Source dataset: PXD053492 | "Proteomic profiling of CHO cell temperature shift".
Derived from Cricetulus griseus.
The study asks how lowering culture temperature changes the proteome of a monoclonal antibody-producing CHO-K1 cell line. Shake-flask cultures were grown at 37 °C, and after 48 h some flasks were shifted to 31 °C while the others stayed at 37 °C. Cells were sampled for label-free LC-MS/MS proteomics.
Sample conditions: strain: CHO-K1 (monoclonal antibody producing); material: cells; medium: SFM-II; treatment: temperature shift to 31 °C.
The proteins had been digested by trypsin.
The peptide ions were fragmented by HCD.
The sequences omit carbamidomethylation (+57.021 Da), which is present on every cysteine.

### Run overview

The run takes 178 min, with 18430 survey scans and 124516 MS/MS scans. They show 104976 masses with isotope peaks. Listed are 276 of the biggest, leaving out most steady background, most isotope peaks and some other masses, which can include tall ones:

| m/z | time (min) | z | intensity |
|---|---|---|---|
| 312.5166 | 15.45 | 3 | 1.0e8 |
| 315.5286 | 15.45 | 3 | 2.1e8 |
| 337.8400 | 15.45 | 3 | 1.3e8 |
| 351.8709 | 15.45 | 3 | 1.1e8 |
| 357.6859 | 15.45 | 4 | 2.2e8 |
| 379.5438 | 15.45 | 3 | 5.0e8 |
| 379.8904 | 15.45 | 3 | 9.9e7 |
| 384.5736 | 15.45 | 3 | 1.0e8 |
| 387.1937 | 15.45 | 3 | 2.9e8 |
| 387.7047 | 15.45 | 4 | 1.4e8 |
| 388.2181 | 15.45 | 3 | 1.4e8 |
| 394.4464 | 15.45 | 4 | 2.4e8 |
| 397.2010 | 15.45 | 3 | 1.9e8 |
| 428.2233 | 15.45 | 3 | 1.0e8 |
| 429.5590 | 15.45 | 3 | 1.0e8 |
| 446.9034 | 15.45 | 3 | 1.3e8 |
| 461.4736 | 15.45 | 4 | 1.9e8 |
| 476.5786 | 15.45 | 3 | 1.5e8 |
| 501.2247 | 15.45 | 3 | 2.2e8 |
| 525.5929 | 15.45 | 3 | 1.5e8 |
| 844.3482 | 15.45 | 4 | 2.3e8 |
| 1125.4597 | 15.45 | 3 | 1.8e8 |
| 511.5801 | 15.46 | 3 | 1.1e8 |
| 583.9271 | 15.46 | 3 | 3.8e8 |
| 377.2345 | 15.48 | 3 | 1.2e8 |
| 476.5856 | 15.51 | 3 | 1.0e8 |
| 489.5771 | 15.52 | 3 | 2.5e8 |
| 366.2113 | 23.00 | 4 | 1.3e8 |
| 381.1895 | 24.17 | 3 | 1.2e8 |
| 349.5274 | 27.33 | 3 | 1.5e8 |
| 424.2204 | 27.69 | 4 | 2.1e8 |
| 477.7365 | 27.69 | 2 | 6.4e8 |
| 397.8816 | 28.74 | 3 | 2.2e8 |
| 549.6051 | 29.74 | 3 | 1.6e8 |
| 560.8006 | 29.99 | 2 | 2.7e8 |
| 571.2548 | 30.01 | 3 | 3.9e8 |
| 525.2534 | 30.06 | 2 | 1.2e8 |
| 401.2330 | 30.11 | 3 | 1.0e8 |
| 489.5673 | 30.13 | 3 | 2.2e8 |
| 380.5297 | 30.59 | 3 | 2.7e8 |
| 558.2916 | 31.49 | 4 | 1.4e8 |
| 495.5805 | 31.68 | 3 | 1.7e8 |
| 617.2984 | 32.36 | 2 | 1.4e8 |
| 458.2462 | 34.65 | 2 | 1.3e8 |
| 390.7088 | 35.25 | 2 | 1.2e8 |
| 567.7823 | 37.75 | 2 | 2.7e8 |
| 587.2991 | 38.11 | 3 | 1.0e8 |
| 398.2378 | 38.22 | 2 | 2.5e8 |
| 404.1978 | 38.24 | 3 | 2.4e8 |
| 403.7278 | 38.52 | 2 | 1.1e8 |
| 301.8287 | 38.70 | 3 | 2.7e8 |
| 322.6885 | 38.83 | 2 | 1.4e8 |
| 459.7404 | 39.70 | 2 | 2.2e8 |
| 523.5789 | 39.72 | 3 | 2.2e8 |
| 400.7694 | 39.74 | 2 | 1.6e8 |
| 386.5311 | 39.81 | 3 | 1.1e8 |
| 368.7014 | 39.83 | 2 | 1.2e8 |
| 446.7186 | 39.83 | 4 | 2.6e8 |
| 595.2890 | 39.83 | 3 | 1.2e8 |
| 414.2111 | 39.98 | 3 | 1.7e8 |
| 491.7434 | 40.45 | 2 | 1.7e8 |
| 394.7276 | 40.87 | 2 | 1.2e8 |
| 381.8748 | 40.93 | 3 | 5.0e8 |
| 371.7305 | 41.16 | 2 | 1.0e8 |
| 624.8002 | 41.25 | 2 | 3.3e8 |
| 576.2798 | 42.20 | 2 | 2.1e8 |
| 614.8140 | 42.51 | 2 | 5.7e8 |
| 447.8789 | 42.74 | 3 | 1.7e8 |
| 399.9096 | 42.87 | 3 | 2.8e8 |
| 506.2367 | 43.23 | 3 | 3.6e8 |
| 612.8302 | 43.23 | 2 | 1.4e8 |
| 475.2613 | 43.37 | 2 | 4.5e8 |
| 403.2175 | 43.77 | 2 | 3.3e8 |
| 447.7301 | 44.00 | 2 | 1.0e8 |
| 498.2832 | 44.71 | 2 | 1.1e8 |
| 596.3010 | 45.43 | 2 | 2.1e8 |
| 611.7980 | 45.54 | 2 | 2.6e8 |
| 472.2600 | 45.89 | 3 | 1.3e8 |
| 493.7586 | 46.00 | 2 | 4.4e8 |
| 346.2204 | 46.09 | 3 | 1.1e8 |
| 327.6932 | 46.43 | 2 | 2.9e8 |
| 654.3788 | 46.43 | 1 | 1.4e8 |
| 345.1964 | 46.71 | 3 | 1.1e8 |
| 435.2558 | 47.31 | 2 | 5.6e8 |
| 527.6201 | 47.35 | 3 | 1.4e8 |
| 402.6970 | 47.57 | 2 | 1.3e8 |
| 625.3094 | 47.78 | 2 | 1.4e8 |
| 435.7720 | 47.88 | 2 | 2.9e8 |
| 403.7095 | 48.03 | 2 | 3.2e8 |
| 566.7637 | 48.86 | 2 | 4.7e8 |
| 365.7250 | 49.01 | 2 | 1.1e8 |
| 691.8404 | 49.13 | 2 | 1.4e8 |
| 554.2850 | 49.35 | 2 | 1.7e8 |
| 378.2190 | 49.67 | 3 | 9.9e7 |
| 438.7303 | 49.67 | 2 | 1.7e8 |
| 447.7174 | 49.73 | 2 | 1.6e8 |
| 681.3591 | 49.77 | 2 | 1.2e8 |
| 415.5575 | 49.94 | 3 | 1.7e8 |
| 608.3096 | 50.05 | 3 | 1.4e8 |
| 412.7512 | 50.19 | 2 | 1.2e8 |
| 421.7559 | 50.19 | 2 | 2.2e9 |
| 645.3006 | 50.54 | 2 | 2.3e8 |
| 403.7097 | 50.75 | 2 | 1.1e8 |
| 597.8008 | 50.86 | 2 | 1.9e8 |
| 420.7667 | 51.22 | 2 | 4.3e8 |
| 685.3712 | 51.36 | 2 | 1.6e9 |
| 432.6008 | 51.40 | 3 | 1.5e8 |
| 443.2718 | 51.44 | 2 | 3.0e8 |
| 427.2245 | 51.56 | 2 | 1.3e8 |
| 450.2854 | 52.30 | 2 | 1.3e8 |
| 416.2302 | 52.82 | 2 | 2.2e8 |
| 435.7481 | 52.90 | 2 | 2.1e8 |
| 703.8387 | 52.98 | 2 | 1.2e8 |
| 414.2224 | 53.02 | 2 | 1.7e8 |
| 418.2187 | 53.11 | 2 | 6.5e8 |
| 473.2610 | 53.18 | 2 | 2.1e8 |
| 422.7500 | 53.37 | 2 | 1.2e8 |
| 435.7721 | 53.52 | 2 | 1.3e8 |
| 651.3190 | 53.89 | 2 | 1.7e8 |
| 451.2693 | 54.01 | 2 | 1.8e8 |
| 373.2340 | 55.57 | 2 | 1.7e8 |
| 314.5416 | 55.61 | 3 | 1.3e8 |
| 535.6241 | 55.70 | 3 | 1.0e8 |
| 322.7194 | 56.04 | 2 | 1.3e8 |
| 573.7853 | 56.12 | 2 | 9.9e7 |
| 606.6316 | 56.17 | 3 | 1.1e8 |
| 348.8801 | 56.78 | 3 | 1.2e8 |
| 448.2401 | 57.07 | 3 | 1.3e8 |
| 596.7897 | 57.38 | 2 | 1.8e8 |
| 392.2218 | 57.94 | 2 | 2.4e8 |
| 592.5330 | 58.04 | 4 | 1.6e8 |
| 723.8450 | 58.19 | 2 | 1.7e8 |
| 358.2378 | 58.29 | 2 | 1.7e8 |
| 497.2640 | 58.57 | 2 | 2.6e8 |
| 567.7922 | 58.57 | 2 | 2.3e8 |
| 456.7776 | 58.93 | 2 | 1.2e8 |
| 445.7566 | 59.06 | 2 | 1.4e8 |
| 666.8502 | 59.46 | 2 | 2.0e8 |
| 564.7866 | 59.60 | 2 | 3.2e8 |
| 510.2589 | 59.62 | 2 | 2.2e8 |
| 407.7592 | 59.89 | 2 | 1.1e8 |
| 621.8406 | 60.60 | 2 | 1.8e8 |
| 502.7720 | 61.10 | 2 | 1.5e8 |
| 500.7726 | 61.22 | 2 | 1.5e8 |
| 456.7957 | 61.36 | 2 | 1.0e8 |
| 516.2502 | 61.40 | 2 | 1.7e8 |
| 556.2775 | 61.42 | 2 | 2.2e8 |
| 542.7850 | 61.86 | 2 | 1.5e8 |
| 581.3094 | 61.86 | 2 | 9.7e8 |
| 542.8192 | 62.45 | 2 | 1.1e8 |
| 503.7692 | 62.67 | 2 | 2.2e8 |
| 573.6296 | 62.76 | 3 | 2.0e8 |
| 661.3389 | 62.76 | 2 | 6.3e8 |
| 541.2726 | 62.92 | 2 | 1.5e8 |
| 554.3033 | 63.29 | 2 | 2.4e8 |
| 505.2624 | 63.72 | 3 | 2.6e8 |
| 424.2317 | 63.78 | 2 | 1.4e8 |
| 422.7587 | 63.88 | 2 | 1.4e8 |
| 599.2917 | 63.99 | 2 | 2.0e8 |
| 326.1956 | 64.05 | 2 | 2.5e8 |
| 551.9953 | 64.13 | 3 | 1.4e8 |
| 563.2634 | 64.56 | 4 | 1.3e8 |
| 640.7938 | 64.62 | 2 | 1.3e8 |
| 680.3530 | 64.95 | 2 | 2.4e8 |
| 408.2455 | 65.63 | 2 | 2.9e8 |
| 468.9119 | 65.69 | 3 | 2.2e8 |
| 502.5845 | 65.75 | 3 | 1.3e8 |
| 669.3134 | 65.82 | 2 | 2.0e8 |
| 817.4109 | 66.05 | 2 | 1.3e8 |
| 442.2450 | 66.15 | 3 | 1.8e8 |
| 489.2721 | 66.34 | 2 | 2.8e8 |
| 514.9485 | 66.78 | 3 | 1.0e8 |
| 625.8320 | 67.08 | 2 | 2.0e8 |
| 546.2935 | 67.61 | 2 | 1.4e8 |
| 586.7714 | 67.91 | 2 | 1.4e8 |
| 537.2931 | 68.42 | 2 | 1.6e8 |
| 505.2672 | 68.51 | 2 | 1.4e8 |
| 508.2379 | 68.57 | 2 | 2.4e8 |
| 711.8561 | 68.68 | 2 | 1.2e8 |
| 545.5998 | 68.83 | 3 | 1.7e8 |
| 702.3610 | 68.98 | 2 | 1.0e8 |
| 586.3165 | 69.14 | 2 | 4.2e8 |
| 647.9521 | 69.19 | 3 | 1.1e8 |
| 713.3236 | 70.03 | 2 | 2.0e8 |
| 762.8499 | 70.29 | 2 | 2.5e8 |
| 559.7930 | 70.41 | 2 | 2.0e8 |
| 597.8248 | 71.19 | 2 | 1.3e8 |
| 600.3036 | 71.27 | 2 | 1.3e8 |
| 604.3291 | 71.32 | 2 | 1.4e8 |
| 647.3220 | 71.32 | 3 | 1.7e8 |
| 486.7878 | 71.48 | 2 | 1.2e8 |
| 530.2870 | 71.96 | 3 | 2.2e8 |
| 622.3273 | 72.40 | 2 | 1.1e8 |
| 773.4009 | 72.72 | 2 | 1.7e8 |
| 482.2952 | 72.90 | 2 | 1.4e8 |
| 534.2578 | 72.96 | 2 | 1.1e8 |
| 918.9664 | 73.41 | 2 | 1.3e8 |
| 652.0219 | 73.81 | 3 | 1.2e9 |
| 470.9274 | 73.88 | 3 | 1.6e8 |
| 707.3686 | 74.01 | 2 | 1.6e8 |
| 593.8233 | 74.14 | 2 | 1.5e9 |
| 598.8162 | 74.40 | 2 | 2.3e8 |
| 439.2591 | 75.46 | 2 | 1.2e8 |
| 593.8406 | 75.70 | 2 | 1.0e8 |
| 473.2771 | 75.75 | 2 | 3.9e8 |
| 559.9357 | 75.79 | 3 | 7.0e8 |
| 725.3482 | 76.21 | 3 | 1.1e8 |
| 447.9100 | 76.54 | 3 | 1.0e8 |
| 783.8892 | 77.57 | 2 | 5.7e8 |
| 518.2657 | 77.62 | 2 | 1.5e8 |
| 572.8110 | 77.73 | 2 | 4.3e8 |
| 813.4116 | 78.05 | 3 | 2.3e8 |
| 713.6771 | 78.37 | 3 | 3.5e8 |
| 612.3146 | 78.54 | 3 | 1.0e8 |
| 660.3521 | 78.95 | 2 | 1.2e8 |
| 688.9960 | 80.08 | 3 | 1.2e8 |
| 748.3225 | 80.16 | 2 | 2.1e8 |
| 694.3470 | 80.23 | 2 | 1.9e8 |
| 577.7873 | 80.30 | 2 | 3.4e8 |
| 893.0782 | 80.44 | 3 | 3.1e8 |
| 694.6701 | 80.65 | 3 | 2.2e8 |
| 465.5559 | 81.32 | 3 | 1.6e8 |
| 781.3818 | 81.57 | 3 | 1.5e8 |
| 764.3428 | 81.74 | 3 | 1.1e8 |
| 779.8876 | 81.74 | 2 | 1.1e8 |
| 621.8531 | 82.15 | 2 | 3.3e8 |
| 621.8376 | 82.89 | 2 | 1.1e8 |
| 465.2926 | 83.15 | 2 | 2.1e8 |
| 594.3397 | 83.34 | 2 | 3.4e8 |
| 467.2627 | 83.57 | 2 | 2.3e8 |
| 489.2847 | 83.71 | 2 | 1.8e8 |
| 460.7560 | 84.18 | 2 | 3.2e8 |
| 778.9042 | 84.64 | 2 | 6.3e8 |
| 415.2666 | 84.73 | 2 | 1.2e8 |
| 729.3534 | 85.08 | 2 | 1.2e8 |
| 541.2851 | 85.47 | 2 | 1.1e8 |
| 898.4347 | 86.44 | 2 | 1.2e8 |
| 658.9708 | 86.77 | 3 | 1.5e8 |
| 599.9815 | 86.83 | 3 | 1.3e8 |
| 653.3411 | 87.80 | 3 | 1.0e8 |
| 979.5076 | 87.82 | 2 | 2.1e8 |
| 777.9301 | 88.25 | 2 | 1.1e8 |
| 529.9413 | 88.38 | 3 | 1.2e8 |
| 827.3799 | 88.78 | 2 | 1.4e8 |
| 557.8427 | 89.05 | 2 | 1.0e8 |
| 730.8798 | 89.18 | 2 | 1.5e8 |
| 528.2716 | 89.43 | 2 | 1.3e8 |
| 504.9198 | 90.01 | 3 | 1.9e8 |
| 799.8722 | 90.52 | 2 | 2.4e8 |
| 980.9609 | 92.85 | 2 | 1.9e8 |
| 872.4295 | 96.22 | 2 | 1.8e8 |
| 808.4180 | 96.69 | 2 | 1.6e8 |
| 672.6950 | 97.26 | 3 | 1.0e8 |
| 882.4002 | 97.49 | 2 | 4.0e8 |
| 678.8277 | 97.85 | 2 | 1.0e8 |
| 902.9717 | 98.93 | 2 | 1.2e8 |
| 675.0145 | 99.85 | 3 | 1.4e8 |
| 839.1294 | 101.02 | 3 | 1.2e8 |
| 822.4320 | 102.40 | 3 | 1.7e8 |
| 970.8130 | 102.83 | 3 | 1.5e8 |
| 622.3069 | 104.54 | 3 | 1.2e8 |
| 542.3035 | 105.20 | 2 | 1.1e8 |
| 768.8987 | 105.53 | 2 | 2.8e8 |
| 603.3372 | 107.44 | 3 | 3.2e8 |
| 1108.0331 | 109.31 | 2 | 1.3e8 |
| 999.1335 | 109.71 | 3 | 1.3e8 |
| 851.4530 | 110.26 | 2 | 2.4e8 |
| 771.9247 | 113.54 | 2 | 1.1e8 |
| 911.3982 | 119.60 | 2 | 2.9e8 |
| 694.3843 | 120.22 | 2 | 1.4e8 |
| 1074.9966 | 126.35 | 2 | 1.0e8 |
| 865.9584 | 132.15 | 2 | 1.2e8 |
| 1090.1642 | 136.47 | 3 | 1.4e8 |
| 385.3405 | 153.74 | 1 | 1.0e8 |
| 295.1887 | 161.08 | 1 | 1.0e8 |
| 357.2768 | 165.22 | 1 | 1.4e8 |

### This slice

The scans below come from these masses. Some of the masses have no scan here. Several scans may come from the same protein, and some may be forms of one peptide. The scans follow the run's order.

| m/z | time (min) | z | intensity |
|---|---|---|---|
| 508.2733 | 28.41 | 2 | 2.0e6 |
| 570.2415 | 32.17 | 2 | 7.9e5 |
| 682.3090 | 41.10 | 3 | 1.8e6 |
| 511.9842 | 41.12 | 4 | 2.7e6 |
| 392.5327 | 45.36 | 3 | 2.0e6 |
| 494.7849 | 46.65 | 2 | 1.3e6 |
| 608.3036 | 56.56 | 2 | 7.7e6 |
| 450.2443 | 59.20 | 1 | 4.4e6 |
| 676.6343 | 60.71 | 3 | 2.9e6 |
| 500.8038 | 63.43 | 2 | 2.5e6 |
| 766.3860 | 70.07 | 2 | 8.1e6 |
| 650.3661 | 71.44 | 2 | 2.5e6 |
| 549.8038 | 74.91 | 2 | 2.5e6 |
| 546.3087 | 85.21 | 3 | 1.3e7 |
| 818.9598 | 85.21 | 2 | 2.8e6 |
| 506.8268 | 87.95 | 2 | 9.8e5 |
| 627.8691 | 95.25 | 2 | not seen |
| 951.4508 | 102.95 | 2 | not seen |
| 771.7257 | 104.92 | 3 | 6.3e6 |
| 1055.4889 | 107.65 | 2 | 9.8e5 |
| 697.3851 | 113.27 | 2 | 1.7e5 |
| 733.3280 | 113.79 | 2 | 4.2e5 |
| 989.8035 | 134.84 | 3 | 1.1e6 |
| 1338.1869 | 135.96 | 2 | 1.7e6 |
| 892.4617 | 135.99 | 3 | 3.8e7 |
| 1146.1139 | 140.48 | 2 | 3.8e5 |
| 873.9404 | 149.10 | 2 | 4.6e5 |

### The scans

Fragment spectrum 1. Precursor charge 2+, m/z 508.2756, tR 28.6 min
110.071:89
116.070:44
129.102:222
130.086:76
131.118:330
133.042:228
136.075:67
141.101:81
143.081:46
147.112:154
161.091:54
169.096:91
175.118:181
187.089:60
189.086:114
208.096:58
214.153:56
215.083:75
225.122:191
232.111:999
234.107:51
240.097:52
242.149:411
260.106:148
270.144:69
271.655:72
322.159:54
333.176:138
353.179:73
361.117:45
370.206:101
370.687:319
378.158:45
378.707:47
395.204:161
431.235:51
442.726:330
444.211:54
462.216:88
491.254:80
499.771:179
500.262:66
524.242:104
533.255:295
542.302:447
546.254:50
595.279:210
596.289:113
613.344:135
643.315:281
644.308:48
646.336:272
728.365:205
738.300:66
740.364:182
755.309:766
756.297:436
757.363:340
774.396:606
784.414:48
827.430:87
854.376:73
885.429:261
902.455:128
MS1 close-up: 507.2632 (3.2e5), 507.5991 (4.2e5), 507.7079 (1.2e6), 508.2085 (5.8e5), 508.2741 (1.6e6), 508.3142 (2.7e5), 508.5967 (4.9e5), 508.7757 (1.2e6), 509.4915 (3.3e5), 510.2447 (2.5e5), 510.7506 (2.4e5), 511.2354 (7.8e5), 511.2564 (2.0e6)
Candidate: IQQIAEGEK
Match confidence: 0.90
Other candidates: none
What each peak is:
774.396: y7
242.149: b2
757.363: y7-NH3
442.726: y8-H2O²⁺
533.255: y5
646.336: y6
885.429: y8-NH3
129.102: y1-H2O
225.122: b2-NH3
147.112: y1
333.176: y3
902.455: y8
370.206: b3
462.216: y4
130.086: y1-NH3
353.179: b3-NH3
214.153: a2
444.211: y4-H2O

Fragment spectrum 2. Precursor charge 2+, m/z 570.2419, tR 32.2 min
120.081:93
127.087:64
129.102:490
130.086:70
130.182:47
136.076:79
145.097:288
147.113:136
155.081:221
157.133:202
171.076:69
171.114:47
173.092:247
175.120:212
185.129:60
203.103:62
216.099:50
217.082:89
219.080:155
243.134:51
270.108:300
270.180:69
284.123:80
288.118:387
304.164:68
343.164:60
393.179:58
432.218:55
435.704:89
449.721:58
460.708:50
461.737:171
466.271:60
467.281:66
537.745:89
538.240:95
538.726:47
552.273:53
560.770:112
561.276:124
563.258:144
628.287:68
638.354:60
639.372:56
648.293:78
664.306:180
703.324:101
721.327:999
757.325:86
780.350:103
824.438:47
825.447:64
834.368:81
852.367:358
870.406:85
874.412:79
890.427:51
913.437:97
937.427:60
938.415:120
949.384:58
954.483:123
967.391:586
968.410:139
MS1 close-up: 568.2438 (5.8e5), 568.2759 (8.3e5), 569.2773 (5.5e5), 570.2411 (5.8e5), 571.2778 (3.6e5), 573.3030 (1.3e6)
Candidate: ATDMGTMQER
Match confidence: 0.99
Other candidates: none
What each peak is:
721.327: y6
967.391: y8
288.118: b3
852.367: y7
270.108: b3-H2O
145.097: a2
173.092: b2
155.081: b2-H2O
175.120: y1
664.306: y5
563.258: y4
217.082: int(TD)
949.384: y8-H2O
432.218: y3

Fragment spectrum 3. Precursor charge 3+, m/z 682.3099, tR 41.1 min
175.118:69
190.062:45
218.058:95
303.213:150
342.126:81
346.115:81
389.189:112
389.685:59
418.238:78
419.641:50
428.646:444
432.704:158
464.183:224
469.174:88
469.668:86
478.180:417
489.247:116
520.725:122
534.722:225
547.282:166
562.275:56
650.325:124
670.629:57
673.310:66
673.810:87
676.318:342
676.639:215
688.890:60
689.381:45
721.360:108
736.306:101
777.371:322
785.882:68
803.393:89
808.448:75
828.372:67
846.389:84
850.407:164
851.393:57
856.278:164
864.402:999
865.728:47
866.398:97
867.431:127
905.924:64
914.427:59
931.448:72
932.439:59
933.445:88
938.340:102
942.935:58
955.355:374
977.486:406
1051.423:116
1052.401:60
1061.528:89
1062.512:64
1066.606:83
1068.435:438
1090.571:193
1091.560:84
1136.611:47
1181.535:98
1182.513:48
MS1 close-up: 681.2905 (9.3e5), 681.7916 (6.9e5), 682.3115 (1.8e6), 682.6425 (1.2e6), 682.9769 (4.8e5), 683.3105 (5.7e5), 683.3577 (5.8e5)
Candidate: CGQEEHDVLLSTEEDRK
Match confidence: 0.99
Other candidates: none
What each peak is:
864.402: y7
428.646: b7²⁺
1068.435: b9
478.180: b8²⁺
977.486: y8
955.355: b8
676.318: y5
777.371: y6
534.722: b9²⁺
676.639: precursor-NH3³⁺
1090.571: y9
547.282: y4
856.278: b7
850.407: y14²⁺
432.704: y7²⁺
303.213: y2
489.247: y8²⁺
1051.423: b9-NH3
389.189: y6²⁺
721.360: y12²⁺
938.340: b8-NH3
1181.535: b10
218.058: b2
469.174: b8-H2O²⁺
469.668: b8-NH3²⁺
846.389: y7-H2O
346.115: b3
418.238: y3
785.882: y13²⁺
905.924: y15-NH3²⁺
914.427: y15²⁺
942.935: y16²⁺
419.641: b7-H2O²⁺
190.062: a2

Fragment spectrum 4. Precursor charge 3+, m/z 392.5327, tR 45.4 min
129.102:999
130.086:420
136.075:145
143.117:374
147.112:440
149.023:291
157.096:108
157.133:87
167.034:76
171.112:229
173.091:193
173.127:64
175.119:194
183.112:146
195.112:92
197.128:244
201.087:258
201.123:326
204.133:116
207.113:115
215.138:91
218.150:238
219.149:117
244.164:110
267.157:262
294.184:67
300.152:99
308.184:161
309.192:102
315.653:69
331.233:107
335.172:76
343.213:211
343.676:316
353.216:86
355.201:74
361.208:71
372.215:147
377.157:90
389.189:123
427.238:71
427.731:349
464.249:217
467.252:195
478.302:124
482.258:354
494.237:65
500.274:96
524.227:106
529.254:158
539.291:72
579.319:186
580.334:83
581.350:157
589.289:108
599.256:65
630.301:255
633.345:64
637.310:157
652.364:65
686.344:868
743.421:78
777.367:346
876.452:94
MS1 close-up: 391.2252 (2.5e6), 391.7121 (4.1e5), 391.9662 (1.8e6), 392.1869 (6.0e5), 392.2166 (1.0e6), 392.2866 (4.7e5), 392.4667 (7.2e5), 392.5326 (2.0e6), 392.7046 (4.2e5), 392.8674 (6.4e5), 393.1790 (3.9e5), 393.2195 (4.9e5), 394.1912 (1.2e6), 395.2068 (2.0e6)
Candidate: VAEVFTGHMGK
Match confidence: 0.99
Other candidates: none
What each peak is:
129.102: y1-H2O
686.344: b7-H2O
147.112: y1
130.086: y1-NH3
143.117: a2
777.367: y7
630.301: y6
171.112: b2
529.254: y5
389.189: y7²⁺
204.133: y2
300.152: b3
335.172: y3
315.653: y6²⁺
494.237: y9-H2O²⁺

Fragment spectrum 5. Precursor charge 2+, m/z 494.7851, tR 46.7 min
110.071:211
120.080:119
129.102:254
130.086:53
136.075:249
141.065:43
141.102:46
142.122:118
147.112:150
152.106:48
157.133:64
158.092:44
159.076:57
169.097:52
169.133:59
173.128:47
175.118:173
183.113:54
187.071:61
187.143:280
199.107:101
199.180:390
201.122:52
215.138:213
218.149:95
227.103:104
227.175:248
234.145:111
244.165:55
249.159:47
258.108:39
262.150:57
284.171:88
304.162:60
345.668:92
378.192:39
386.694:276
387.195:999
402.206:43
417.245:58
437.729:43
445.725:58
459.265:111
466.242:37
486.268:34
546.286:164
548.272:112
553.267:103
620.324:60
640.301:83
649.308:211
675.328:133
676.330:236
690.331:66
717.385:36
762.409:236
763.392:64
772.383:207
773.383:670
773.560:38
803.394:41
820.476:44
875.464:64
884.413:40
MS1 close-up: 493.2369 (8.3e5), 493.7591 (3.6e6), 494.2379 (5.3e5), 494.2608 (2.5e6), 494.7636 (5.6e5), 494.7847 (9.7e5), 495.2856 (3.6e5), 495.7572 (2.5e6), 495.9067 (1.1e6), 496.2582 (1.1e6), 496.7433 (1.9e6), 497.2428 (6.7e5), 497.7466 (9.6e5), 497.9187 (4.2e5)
Candidate: ILITGAADSK
Match confidence: 0.99
Other candidates: none
What each peak is:
199.180: a2
129.102: y1-H2O
227.175: b2
762.409: y8
649.308: y7
147.112: y1
548.272: y6
234.145: y2
130.086: y1-NH3
402.206: y4-H2O
486.268: precursor-NH3²⁺

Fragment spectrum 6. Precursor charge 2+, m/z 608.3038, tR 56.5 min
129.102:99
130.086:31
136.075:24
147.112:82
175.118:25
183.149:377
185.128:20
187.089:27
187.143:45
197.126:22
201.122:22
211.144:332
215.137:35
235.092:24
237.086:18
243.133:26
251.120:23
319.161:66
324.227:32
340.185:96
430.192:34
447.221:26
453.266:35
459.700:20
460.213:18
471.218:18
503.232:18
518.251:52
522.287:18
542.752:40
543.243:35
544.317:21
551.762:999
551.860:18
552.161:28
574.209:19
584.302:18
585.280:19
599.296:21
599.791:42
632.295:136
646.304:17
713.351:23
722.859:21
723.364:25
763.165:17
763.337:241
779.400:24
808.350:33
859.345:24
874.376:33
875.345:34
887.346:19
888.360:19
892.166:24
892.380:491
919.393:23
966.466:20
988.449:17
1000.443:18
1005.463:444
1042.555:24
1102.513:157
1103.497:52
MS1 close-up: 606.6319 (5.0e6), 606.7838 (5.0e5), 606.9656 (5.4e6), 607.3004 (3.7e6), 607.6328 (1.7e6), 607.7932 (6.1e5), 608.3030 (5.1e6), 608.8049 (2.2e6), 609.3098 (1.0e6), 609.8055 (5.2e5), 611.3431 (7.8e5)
Candidate: LPLEMNAQGDK
Match confidence: 0.99
Other candidates: none
What each peak is:
551.762: y10²⁺
892.380: y8
1005.463: y9
183.149: a2
211.144: b2
763.337: y7
1102.513: y10
632.295: y6
129.102: y1-H2O
340.185: int(PLE)
147.112: y1
319.161: y3
518.251: y5
599.791: precursor-NH3²⁺
542.752: y10-H2O²⁺
543.243: y10-NH3²⁺
215.137: int(LE-CO)
453.266: b4
875.345: y8-NH3
430.192: y4-NH3
874.376: y8-H2O
324.227: b3
130.086: y1-NH3
447.221: y4
243.133: int(LE)
251.120: y5-NH3²⁺
599.296: precursor-H2O²⁺
503.232: y9²⁺
584.302: b5
988.449: y9-NH3

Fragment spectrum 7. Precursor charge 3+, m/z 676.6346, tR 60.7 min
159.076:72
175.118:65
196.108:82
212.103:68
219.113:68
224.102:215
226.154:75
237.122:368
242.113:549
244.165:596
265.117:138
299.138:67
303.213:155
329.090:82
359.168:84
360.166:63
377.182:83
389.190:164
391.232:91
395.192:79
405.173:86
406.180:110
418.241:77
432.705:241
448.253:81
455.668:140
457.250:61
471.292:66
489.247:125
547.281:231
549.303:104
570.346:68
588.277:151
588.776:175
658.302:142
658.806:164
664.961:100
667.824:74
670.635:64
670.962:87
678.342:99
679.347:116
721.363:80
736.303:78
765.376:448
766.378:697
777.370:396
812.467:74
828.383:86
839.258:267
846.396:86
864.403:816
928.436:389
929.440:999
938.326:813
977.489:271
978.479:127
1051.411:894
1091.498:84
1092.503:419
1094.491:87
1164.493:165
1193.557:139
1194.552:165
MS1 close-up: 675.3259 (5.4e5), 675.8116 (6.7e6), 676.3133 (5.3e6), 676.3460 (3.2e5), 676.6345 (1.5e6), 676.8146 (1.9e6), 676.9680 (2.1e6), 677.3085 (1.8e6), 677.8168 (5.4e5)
Relative to scan 3, the neutral mass is about 17.03 Da lighter. Recurring here: scan 3's y4, y6, y6²⁺, y7, y7²⁺, y8, y8²⁺ and y12²⁺. Shifted by that mass: that scan's b3 to 329.090, b7 to 839.258, b8 to 938.326, b9 to 1051.411, b10 to 1164.493.
Candidate: CGQ[Ammonia-loss]EEHDVLLSTEEDRK
Match confidence: 0.70
Other candidates: none
What each peak is:
1051.411: b9
864.403: y7
938.326: b8
777.370: y6
977.489: y8
839.258: b7
432.705: y7²⁺
547.281: y4
1164.493: b10
389.190: y6²⁺
303.213: y2
489.247: y8²⁺
670.962: precursor-NH3³⁺
846.396: y7-H2O
329.090: b3
721.363: y12²⁺
418.241: y3
670.635: precursor-H2O³⁺

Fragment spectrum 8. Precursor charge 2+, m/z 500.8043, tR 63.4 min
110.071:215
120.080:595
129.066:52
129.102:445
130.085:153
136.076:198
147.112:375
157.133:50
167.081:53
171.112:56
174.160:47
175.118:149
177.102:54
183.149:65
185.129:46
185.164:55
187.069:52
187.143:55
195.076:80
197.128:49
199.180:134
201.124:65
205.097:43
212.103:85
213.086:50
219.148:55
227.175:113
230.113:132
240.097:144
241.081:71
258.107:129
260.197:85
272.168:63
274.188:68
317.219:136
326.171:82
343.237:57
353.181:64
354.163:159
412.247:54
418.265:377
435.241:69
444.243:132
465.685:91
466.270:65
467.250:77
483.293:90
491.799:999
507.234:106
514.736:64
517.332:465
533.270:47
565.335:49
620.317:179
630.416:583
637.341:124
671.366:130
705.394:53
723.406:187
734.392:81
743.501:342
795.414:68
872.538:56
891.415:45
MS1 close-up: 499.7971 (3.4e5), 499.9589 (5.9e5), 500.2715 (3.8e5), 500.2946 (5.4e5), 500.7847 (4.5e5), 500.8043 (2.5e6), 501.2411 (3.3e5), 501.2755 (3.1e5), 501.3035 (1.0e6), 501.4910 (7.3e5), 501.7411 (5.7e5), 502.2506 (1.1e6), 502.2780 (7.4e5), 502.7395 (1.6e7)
Candidate: QEILVTGIK
Match confidence: 0.99
Other candidates: none
What each peak is:
491.799: precursor-H2O²⁺
630.416: y6
517.332: y5
129.102: y1-H2O
418.265: y4
147.112: y1
743.501: y7
723.406: b7-H2O
354.163: b3-NH3
130.085: y1-NH3
240.097: b2-H2O
317.219: y3
199.180: int(IL-CO)
230.113: a2
258.107: b2
227.175: int(IL)
260.197: y2
467.250: b4-NH3
241.081: b2-NH3
466.270: b4-H2O
201.124: y4-NH3²⁺
353.181: b3-H2O
872.538: y8
171.112: int(GI)
565.335: b5-H2O

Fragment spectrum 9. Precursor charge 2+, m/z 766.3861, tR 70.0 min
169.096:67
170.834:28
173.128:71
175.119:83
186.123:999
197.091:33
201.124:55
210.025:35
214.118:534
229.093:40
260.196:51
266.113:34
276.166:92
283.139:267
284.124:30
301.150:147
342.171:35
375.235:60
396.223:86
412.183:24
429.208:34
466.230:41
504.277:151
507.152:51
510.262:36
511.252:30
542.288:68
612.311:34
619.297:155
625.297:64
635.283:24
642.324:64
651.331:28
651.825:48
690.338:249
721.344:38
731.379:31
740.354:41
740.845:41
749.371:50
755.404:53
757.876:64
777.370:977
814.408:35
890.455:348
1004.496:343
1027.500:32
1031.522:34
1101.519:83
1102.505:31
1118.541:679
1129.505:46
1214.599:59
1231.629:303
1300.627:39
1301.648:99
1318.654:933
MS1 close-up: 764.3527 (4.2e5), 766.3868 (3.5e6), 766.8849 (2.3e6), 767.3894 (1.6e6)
Candidate: NVSLNNLSADEVTR
Match confidence: 0.99
Other candidates: none
What each peak is:
186.123: a2
777.370: y7
1318.654: y12
1118.541: y10
214.118: b2
890.455: y8
1004.496: y9
1231.629: y11
283.139: b3-H2O
690.338: y6
619.297: y5
504.277: y4
301.150: b3
276.166: y2
396.223: b4-H2O
1101.519: y10-NH3
175.119: y1
173.128: int(SL-CO)
625.297: b6-NH3
757.876: precursor-NH3²⁺
642.324: b6
375.235: y3
1214.599: y11-NH3
201.124: int(SL)
755.404: b7
229.093: int(NN)
510.262: b5-H2O
429.208: int(SLNN)
197.091: b2-NH3
284.124: b3-NH3
511.252: b5-NH3

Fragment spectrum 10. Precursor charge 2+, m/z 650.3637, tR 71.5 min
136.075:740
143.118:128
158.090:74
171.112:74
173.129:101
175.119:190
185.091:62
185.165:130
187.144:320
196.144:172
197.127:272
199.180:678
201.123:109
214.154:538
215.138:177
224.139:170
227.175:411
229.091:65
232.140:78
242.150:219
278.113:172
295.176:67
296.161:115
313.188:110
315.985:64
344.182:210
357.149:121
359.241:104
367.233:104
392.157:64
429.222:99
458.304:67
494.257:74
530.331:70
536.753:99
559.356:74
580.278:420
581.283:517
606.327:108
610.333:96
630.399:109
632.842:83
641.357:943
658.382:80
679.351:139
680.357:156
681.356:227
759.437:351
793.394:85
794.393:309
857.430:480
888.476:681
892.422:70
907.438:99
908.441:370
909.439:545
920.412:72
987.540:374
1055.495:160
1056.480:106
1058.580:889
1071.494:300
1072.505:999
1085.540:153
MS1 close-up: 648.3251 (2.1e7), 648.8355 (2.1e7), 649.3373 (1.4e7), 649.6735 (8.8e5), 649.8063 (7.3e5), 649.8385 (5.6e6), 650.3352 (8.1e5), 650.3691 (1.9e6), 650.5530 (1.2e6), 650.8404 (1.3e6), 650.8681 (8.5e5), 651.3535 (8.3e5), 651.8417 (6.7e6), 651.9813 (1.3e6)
Candidate: QIAVETQEILR
Match confidence: 0.99
Other candidates: none
What each peak is:
641.357: precursor-H2O²⁺
1058.580: y9
888.476: y7
214.154: a2
987.540: y8
759.437: y6
242.150: b2
175.119: y1
224.139: b2-H2O
296.161: b3-NH3
313.188: b3
658.382: y5
158.090: y1-NH3
530.331: y4
295.176: b3-H2O
Probable second peptide in the scan: LLYNNVSNFGR/2 at m/z 648.84, with b2 227.175, y2 232.140, y5 580.278, y6 679.351, y7 793.394, y8 907.438

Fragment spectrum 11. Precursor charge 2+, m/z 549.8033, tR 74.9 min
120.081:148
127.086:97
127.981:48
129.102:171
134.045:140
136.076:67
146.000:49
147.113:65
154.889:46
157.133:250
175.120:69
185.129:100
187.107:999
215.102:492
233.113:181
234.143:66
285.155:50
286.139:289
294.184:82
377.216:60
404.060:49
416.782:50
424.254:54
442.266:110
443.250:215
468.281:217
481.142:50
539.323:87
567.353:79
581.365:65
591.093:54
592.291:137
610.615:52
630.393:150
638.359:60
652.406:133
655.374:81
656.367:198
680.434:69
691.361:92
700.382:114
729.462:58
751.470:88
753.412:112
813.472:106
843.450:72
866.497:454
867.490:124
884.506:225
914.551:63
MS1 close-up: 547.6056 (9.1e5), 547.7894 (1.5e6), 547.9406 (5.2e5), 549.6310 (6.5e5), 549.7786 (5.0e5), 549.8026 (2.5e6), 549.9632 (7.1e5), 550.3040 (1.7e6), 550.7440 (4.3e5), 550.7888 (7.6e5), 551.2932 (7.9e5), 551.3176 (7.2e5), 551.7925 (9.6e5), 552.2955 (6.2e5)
Candidate: DVAIKEPLVD
Match confidence: 0.99
Other candidates: none
What each peak is:
187.107: a2
215.102: b2
866.497: b8
286.139: b3
157.133: int(AI-CO)
884.506: y8
468.281: int(IKEP)
443.250: y4
656.367: b6
233.113: y2
134.045: y1
867.490: y8-NH3
700.382: y6
753.412: b7
442.266: int(AIKE)
813.472: y7
185.129: int(AI)
638.359: b6-H2O
377.216: b7²⁺

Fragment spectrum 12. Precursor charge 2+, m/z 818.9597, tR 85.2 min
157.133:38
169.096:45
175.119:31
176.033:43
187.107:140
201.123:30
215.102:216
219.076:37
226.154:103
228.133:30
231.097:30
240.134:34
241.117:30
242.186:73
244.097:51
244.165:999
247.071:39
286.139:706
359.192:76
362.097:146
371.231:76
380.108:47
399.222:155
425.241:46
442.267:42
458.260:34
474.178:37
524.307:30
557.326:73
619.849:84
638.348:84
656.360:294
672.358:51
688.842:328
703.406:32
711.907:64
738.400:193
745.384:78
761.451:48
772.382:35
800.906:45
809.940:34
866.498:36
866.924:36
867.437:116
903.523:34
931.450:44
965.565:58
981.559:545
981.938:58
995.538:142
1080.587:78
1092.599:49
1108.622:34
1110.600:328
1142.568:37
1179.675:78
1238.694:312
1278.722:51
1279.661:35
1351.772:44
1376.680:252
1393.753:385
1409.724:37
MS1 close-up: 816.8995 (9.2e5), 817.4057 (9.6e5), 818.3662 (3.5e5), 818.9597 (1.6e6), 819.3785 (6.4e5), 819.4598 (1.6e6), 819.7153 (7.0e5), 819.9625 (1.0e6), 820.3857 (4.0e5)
Against scan 11, the neutral mass is about 538.31 Da heavier. The peaks in common include that scan's b2, b3, b6 and b8. Shifted by that mass: that scan's y1 to 672.358 (y6 here), y4 to 981.559 (y9 here), y6 to 1238.694 (y11 here), y7 to 1351.772 (y12 here).
Candidate: DVAIKEPLVDVVDPK
Match confidence: 0.99
Other candidates: none
What each peak is:
244.165: y2
286.139: b3
981.559: y9
1393.753: b13
1110.600: y10
1238.694: y11
656.360: b6
215.102: b2
399.222: b4
187.107: a2
226.154: y2-H2O
619.849: y11²⁺
638.348: b6-H2O
1179.675: b11
1080.587: b10
371.231: a4
359.192: y3
557.326: y5
242.186: int(IK)
711.907: y13²⁺
965.565: b9
672.358: y6
1278.722: b12
1092.599: y10-H2O
761.451: y14²⁺
425.241: b8-NH3²⁺
1351.772: y12
442.267: int(AIKE)
866.498: b8
458.260: y4
703.406: y13-NH3²⁺
524.307: int(PLVDV)

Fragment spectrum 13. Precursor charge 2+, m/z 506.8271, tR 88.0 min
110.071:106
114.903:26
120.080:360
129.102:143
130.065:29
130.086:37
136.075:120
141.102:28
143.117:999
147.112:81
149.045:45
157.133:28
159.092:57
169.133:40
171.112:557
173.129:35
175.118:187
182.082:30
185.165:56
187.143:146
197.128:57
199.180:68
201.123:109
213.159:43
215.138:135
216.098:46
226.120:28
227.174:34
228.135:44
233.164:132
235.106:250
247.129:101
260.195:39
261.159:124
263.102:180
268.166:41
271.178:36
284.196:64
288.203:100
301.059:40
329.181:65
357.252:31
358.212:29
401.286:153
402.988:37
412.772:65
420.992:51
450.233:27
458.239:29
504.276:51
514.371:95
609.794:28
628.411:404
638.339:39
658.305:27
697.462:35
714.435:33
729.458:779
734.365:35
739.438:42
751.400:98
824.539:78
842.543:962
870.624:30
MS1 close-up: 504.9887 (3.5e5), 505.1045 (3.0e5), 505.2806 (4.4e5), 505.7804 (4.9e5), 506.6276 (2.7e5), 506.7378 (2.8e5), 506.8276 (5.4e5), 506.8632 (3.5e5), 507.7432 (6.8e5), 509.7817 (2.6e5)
Candidate: AVLTNILLR
Match confidence: 0.99
Other candidates: none
What each peak is:
143.117: a2
842.543: y7
729.458: y6
171.112: b2
628.411: y5
175.118: y1
401.286: y3
187.143: int(LT-CO)
215.138: int(LT)
288.203: y2
514.371: y4
824.539: y7-H2O
199.180: int(IL-CO)
329.181: int(LTN)
412.772: y7-H2O²⁺
284.196: b3
197.128: int(LT-H2O)
185.165: int(VL-CO)
216.098: int(TN)
228.135: int(NI)
213.159: int(VL)
271.178: y2-NH3
227.174: int(IL)

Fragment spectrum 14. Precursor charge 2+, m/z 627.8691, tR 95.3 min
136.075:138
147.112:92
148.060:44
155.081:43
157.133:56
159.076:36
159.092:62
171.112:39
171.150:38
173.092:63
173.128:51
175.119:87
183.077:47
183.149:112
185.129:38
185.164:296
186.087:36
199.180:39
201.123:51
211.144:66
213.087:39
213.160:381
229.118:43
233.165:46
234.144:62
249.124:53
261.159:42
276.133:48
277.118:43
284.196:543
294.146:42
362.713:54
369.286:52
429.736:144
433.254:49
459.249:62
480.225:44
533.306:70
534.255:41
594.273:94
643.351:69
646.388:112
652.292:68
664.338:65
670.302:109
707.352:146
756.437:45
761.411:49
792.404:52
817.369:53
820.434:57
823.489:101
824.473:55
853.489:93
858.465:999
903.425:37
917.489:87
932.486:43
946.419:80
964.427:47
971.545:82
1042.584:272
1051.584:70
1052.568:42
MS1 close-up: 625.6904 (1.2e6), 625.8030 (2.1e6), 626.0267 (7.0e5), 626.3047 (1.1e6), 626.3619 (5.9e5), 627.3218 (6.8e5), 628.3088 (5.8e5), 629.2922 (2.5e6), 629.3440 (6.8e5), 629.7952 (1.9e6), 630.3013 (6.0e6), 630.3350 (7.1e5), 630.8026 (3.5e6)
Candidate: LVALPDITSVAR
Match confidence: 0.99
Other candidates: none
What each peak is:
858.465: y8
284.196: b3
213.160: b2
185.164: a2
1042.584: y10
429.736: y8²⁺
646.388: y6
183.149: int(LP-CO)
823.489: b8
175.119: y1
971.545: y9
533.306: y5
211.144: int(LP)
157.133: int(AL-CO)
201.123: int(DI-CO)
761.411: y7
229.118: int(DI)
213.087: int(PD)
171.112: int(VA)
185.129: int(AL)

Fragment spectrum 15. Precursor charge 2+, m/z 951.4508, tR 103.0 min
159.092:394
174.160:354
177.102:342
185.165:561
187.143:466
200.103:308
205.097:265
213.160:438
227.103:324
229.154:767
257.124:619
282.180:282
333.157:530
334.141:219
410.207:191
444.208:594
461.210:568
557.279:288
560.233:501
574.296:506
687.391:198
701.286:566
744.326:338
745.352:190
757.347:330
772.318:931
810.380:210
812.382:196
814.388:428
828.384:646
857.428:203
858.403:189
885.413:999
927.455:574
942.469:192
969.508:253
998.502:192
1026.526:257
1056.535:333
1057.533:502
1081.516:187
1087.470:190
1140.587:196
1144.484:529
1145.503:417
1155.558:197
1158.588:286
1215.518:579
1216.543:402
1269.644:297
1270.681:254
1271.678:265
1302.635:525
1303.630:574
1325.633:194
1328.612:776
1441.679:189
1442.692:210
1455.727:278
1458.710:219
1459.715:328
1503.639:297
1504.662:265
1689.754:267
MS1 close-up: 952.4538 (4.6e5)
Candidate: GFQQILAGDYDHLPEQA
Match confidence: 0.99
Other candidates: none
What each peak is:
1328.612: y12
444.208: y4
1215.518: y11
461.210: b4
333.157: b3
1144.484: y10
574.296: b5
177.102: a2
1459.715: b13 M+1
200.103: y2-H2O
557.279: b5-NH3
205.097: b2
1458.710: b13
1442.692: y13 M+1
687.391: b6
1087.470: y9
1441.679: y13

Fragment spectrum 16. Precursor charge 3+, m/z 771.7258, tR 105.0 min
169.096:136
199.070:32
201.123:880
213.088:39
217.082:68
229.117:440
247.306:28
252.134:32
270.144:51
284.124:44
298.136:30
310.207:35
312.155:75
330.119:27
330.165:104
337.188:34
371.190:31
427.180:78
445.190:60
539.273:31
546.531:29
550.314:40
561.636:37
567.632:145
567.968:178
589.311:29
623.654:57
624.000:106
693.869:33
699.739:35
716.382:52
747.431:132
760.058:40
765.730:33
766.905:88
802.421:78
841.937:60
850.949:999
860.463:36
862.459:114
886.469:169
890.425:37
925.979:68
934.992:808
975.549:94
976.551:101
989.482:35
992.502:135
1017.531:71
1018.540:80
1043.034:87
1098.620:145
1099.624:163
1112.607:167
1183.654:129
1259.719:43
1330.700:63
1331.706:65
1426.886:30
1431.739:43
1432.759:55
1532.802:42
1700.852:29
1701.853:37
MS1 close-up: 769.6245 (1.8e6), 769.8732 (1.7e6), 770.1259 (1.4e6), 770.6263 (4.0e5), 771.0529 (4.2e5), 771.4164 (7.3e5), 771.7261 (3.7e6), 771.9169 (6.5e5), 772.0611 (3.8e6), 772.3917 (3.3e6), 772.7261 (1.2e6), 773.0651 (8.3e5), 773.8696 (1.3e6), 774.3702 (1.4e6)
Candidate: DLTDPAPATTFAHLDATTVLSR
Match confidence: 0.99
Other candidates: none
What each peak is:
850.949: y16²⁺
201.123: a2
934.992: y18²⁺
229.117: b2
886.469: y17²⁺
1112.607: y10
169.096: int(PA)
992.502: y19²⁺
747.431: y7
1183.654: y11
862.459: y8
330.165: b3
976.551: y9 M+1
975.549: y9
766.905: y14²⁺
1043.034: y20²⁺
802.421: y15²⁺
427.180: b4-H2O
312.155: b3-H2O
217.082: int(TD)
925.979: y18-H2O²⁺
1331.706: y12 M+1
1330.700: y12
445.190: b4
841.937: y16-H2O²⁺
716.382: y13²⁺
270.144: int(PAT)
284.124: int(DPA)
1431.739: y13
1532.802: y14
213.088: int(DP)
337.188: int(PAPA)
765.730: precursor-H2O³⁺
199.070: int(TD-H2O)
252.134: int(PAT-H2O)
371.190: int(PATT)

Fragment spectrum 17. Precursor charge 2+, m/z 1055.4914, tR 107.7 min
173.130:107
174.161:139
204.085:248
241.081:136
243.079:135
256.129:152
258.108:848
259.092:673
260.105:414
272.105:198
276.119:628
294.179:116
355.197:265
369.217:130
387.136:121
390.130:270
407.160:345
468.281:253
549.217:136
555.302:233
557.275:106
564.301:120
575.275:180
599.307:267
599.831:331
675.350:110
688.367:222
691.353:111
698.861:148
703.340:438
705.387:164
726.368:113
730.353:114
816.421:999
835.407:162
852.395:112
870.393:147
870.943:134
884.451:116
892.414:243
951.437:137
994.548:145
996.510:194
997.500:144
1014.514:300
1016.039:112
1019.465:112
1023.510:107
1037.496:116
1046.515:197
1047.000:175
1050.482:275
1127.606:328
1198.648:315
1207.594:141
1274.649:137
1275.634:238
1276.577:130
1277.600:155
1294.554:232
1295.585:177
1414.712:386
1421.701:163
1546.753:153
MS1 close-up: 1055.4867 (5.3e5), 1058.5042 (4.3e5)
Candidate: IPSAVGYQPTLATDMGTMQE
Match confidence: 0.99
Other candidates: none
What each peak is:
816.421: b8
258.108: y2-H2O
259.092: y2-NH3
276.119: y2
260.105: int(MQ)
1414.712: b14
407.160: y3
1127.606: b11
1198.648: b12
1014.514: b10
390.130: y3-NH3
599.307: int(PTLATD)
355.197: int(PSAV)
468.281: b5
1294.554: y12
688.367: b7
996.510: b10-H2O
256.129: int(PSA)
997.500: b10-NH3
369.217: b4
1276.577: y12-H2O

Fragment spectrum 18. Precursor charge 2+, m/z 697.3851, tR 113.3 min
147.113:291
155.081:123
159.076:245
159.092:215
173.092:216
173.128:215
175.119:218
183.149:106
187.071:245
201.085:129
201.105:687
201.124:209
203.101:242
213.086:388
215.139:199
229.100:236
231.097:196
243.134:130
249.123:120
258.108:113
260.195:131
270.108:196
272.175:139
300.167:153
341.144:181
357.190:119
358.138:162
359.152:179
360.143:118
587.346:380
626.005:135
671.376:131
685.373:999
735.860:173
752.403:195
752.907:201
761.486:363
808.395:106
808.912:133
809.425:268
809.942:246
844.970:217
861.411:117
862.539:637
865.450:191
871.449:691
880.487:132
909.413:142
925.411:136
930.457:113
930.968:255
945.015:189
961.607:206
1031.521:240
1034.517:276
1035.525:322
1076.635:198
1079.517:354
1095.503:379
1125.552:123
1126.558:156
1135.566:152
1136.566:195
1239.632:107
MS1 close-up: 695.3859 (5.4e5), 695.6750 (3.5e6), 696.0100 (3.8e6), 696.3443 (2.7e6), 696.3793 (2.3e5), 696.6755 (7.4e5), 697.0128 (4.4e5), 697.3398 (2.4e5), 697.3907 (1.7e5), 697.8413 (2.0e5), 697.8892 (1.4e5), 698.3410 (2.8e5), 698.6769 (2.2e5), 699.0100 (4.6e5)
Candidate: YGPDVTGALFILK
Match confidence: 0.90
Other candidates: none
What each peak is:
862.539: y8
587.346: y11²⁺
761.486: y7
147.113: y1
961.607: y9
1076.635: y10
260.195: y2

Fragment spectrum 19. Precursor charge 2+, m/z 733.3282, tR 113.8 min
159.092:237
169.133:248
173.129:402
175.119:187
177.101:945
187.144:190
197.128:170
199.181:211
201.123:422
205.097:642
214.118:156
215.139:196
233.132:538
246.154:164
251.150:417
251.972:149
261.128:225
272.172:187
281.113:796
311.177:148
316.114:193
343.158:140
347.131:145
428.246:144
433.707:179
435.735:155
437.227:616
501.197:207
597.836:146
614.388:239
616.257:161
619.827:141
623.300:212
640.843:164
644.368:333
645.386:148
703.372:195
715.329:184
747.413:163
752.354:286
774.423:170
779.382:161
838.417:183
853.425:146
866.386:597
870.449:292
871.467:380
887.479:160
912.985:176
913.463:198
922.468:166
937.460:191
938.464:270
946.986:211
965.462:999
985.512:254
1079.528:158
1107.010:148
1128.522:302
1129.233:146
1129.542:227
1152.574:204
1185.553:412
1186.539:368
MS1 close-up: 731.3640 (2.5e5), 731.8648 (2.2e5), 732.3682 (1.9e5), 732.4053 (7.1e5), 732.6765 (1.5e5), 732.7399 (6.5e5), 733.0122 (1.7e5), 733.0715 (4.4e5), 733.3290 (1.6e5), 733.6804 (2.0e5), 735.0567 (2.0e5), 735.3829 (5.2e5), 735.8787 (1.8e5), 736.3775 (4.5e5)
Candidate: IHWWENVYGFD
Match confidence: 0.99
Other candidates: none
What each peak is:
965.462: b7
281.113: y2
437.227: b3
866.386: b6
251.150: b2
1185.553: b9
1128.522: b8
752.354: b5
159.092: W immonium
623.300: b4
501.197: y4
937.460: a7
433.707: b6²⁺
343.158: int(ENV)

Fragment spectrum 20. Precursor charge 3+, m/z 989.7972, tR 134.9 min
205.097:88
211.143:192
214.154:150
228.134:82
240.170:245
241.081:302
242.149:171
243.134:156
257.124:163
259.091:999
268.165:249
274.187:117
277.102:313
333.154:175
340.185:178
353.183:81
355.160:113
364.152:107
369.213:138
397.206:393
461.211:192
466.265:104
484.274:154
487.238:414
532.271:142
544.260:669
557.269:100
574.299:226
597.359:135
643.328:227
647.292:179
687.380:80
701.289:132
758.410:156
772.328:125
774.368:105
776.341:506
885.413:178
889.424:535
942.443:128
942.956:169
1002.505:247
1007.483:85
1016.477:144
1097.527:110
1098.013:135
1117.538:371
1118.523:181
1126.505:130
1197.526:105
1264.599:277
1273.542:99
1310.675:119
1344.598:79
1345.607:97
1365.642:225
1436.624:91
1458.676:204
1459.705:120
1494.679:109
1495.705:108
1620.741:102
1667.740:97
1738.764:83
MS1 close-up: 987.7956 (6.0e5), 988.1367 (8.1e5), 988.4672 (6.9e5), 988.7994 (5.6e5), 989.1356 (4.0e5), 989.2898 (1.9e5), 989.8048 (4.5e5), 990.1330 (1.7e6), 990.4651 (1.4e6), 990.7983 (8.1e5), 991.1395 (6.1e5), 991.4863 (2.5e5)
Compared with scan 15, the neutral mass is about 1065.48 Da heavier. Shared peaks include that scan's b2, b3, b4, b5 and b6.
Candidate: GFQQILAGDYDHLPEQAFYMVGPIEE
Match confidence: 0.99
Other candidates: none
What each peak is:
259.091: y2-H2O
544.260: y5
487.238: y4
397.206: int(GPIE)
277.102: y2
268.165: int(GPI)
643.328: y6
574.299: b5
1458.676: b13
461.211: b4
340.185: int(LPE)
333.154: b3
242.149: int(LAG)
758.410: b7
942.443: b17²⁺
355.160: int(PEQ)
1097.527: b19²⁺
774.368: y7
557.269: b5-NH3
1667.740: b15-NH3
1345.607: b12
205.097: b2
1007.483: b18-NH3²⁺
687.380: b6

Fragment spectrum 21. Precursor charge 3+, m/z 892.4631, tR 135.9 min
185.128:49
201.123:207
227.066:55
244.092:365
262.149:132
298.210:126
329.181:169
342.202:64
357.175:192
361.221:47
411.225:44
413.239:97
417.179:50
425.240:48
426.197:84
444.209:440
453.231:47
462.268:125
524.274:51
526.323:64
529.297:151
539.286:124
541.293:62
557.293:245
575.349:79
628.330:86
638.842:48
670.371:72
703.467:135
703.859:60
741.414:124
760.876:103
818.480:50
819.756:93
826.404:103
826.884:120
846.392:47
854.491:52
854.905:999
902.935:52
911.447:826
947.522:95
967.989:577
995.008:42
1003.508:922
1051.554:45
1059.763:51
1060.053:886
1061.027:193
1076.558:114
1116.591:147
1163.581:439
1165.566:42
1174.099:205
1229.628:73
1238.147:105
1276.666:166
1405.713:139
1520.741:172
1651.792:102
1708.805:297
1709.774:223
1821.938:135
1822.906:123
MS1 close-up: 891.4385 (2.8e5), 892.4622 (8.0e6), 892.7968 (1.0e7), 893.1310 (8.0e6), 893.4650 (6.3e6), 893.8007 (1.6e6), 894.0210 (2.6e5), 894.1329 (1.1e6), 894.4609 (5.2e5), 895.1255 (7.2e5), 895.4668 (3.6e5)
Candidate: SLQDIIAILGMDELSEEDKLTVSR
Match confidence: 0.99
Other candidates: none
What each peak is:
854.905: y15²⁺
1003.508: y18²⁺
1060.053: y19²⁺
911.447: y16²⁺
967.989: y17²⁺
444.209: b4
1163.581: y10
244.092: int(QD)
1708.805: y15
557.293: b5
201.123: b2
1174.099: y21²⁺
357.175: int(LQD)
1520.741: y13
329.181: b3
1276.666: y11
529.297: a5
1116.591: y20²⁺
1405.713: y12
262.149: y2
298.210: int(IIA)
462.268: y4
741.414: b7
539.286: b5-H2O
1076.558: y9
1238.147: y22²⁺
760.876: y13²⁺
826.404: y14²⁺
1651.792: y14
413.239: int(DIIA)
947.522: y8
426.197: b4-H2O
575.349: y5
1229.628: y22-NH3²⁺
670.371: b6
342.202: int(DII)
854.491: b8
902.935: y16-NH3²⁺
417.179: int(LGMD)
818.480: y7
185.128: int(IA)
638.842: y11²⁺
361.221: y3
846.392: y15-NH3²⁺
1051.554: y19-NH3²⁺
995.008: y18-NH3²⁺

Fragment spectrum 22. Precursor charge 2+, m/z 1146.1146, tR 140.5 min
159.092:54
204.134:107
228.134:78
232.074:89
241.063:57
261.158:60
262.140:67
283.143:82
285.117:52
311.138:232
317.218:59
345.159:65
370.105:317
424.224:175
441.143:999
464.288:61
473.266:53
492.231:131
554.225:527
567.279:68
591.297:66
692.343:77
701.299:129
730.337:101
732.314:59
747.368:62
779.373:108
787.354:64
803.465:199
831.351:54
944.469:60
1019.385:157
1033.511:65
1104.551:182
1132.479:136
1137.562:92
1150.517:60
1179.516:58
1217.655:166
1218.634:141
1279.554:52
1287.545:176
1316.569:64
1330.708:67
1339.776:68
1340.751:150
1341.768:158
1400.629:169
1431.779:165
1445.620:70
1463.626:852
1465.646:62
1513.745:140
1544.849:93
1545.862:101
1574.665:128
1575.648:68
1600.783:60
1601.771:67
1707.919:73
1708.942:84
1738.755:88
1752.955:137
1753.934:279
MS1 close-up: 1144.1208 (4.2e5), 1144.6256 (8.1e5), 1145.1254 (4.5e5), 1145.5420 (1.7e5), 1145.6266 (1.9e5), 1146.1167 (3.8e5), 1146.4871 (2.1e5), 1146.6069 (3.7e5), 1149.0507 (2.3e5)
Candidate: QVLDQYLTLLADDPLEFIGK
Match confidence: 0.90
Other candidates: none
What each peak is:
803.465: y7
1104.551: y10
1217.655: y11
1431.779: y13
204.134: y2
1545.862: y14 M+1
730.337: b6-NH3
1544.849: y14
228.134: b2
1707.919: y15
567.279: b5-NH3
1330.708: y12
1033.511: y9
747.368: b6
464.288: y4
944.469: b8-NH3
317.218: y3

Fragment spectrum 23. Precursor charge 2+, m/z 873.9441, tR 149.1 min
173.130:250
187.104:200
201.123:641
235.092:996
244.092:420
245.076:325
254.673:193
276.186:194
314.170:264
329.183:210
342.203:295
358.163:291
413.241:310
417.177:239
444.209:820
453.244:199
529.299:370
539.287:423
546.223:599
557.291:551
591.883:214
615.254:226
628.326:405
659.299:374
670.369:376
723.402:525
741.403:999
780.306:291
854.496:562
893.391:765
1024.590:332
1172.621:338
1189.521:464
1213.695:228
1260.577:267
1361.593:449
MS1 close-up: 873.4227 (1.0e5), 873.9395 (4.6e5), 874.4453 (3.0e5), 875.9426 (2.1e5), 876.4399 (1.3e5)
Compared with scan 21, this peptide measures about 928.49 Da lighter. The peaks in common include that scan's b2, b3, b4, b5, b6 and b8. Moved by the same mass: scan 21's y10 to 235.092 (y2 here), y15 to 780.306 (y7 here).
Candidate: SLQDIIAILGMDELSE
Match confidence: 0.99
Other candidates: none
What each peak is:
235.092: y2
444.209: b4
893.391: y8
201.123: b2
854.496: b8
557.291: b5
723.402: b7-H2O
539.287: b5-H2O
244.092: int(QD)
670.369: b6
529.299: a5
245.076: int(DE)
413.241: int(DIIA)
342.203: int(DII)
780.306: y7
173.130: a2
417.177: int(LGMD)
329.183: b3

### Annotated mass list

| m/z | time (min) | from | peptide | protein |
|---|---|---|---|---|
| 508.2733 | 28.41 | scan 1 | IQQIAEGEK | Flot2 |
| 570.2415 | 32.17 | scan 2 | ATDMGTMQER | ATP synthase subunit beta (G3HRN0) |
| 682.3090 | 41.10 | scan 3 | CGQEEHDVLLSTEEDRK | Tes |
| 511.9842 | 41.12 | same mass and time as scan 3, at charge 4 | CGQEEHDVLLSTEEDRK | Tes |
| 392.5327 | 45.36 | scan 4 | VAEVFTGHMGK | ATP synthase subunit beta (G3HRN0) |
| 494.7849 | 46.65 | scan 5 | ILITGAADSK | Wdtc1 |
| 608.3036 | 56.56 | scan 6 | LPLEMNAQGDK | Tes |
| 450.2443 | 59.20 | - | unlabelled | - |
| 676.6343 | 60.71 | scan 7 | CGQ[Ammonia-loss]EEHDVLLSTEEDRK (uncertain) | Tes, if the peptide is right |
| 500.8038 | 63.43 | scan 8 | QEILVTGIK | ATP synthase subunit beta (G3HRN0) |
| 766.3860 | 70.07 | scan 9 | NVSLNNLSADEVTR | Ndufa2 |
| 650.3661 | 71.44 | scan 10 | QIAVETQEILR | Flot2 |
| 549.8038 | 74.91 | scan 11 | DVAIKEPLVD | Prmt1 |
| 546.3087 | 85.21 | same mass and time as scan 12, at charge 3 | DVAIKEPLVDVVDPK | Prmt1 |
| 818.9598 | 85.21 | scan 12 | DVAIKEPLVDVVDPK | Prmt1 |
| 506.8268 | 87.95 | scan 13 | AVLTNILLR | Afap1 |
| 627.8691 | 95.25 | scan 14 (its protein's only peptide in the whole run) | LVALPDITSVAR | L-serine deaminase (A0A061IBB9) (rests on one peptide) |
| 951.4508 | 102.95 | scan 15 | GFQQILAGDYDHLPEQA | ATP synthase subunit beta (G3HRN0) |
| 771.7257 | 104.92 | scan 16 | DLTDPAPATTFAHLDATTVLSR | ATP synthase subunit beta (G3HRN0) |
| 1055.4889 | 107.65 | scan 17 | IPSAVGYQPTLATDMGTMQE | ATP synthase subunit beta (G3HRN0) |
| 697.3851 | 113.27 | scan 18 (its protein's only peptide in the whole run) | YGPDVTGALFILK | Distal membrane-arm assembly complex protein 2 (A0A8C2QKA2) (rests on one peptide) |
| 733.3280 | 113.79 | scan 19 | IHWWENVYGFD | Prmt1 |
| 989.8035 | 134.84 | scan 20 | GFQQILAGDYDHLPEQAFYMVGPIEE | ATP synthase subunit beta (G3HRN0) |
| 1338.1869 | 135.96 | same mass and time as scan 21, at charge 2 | SLQDIIAILGMDELSEEDKLTVSR | ATP synthase subunit beta (G3HRN0) |
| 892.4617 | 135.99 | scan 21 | SLQDIIAILGMDELSEEDKLTVSR | ATP synthase subunit beta (G3HRN0) |
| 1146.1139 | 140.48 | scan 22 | QVLDQYLTLLADDPLEFIGK | Polr3c |
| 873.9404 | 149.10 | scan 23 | SLQDIIAILGMDELSE | ATP synthase subunit beta (G3HRN0) |

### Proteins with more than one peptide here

- Scans 1 and 10: 2 peptides of Flotillin (Flot2, G3I7X1). These scans cover residues 267-277 and 297-305 of its 428 residues.
- Scans 2, 4, 8, 15, 16, 17, 20, 21 and 23: 9 peptides of ATP synthase subunit beta (I79_013474, G3HRN0). These scans cover residues 185-193, 330-350, 371-392, 438-461, 475-485 and 495-520 of its 534 residues.
- Scans 3 and 6: 2 peptides of Testin (Tes, G3H9I6). These scans cover residues 46-62 and 194-204 of its 414 residues. Scan 7 may belong here too.
- Scans 11, 12 and 19: 3 peptides of type I protein arginine methyltransferase (Prmt1, G3IHC7). These scans cover residues 195-205 and 211-225 of its 353 residues.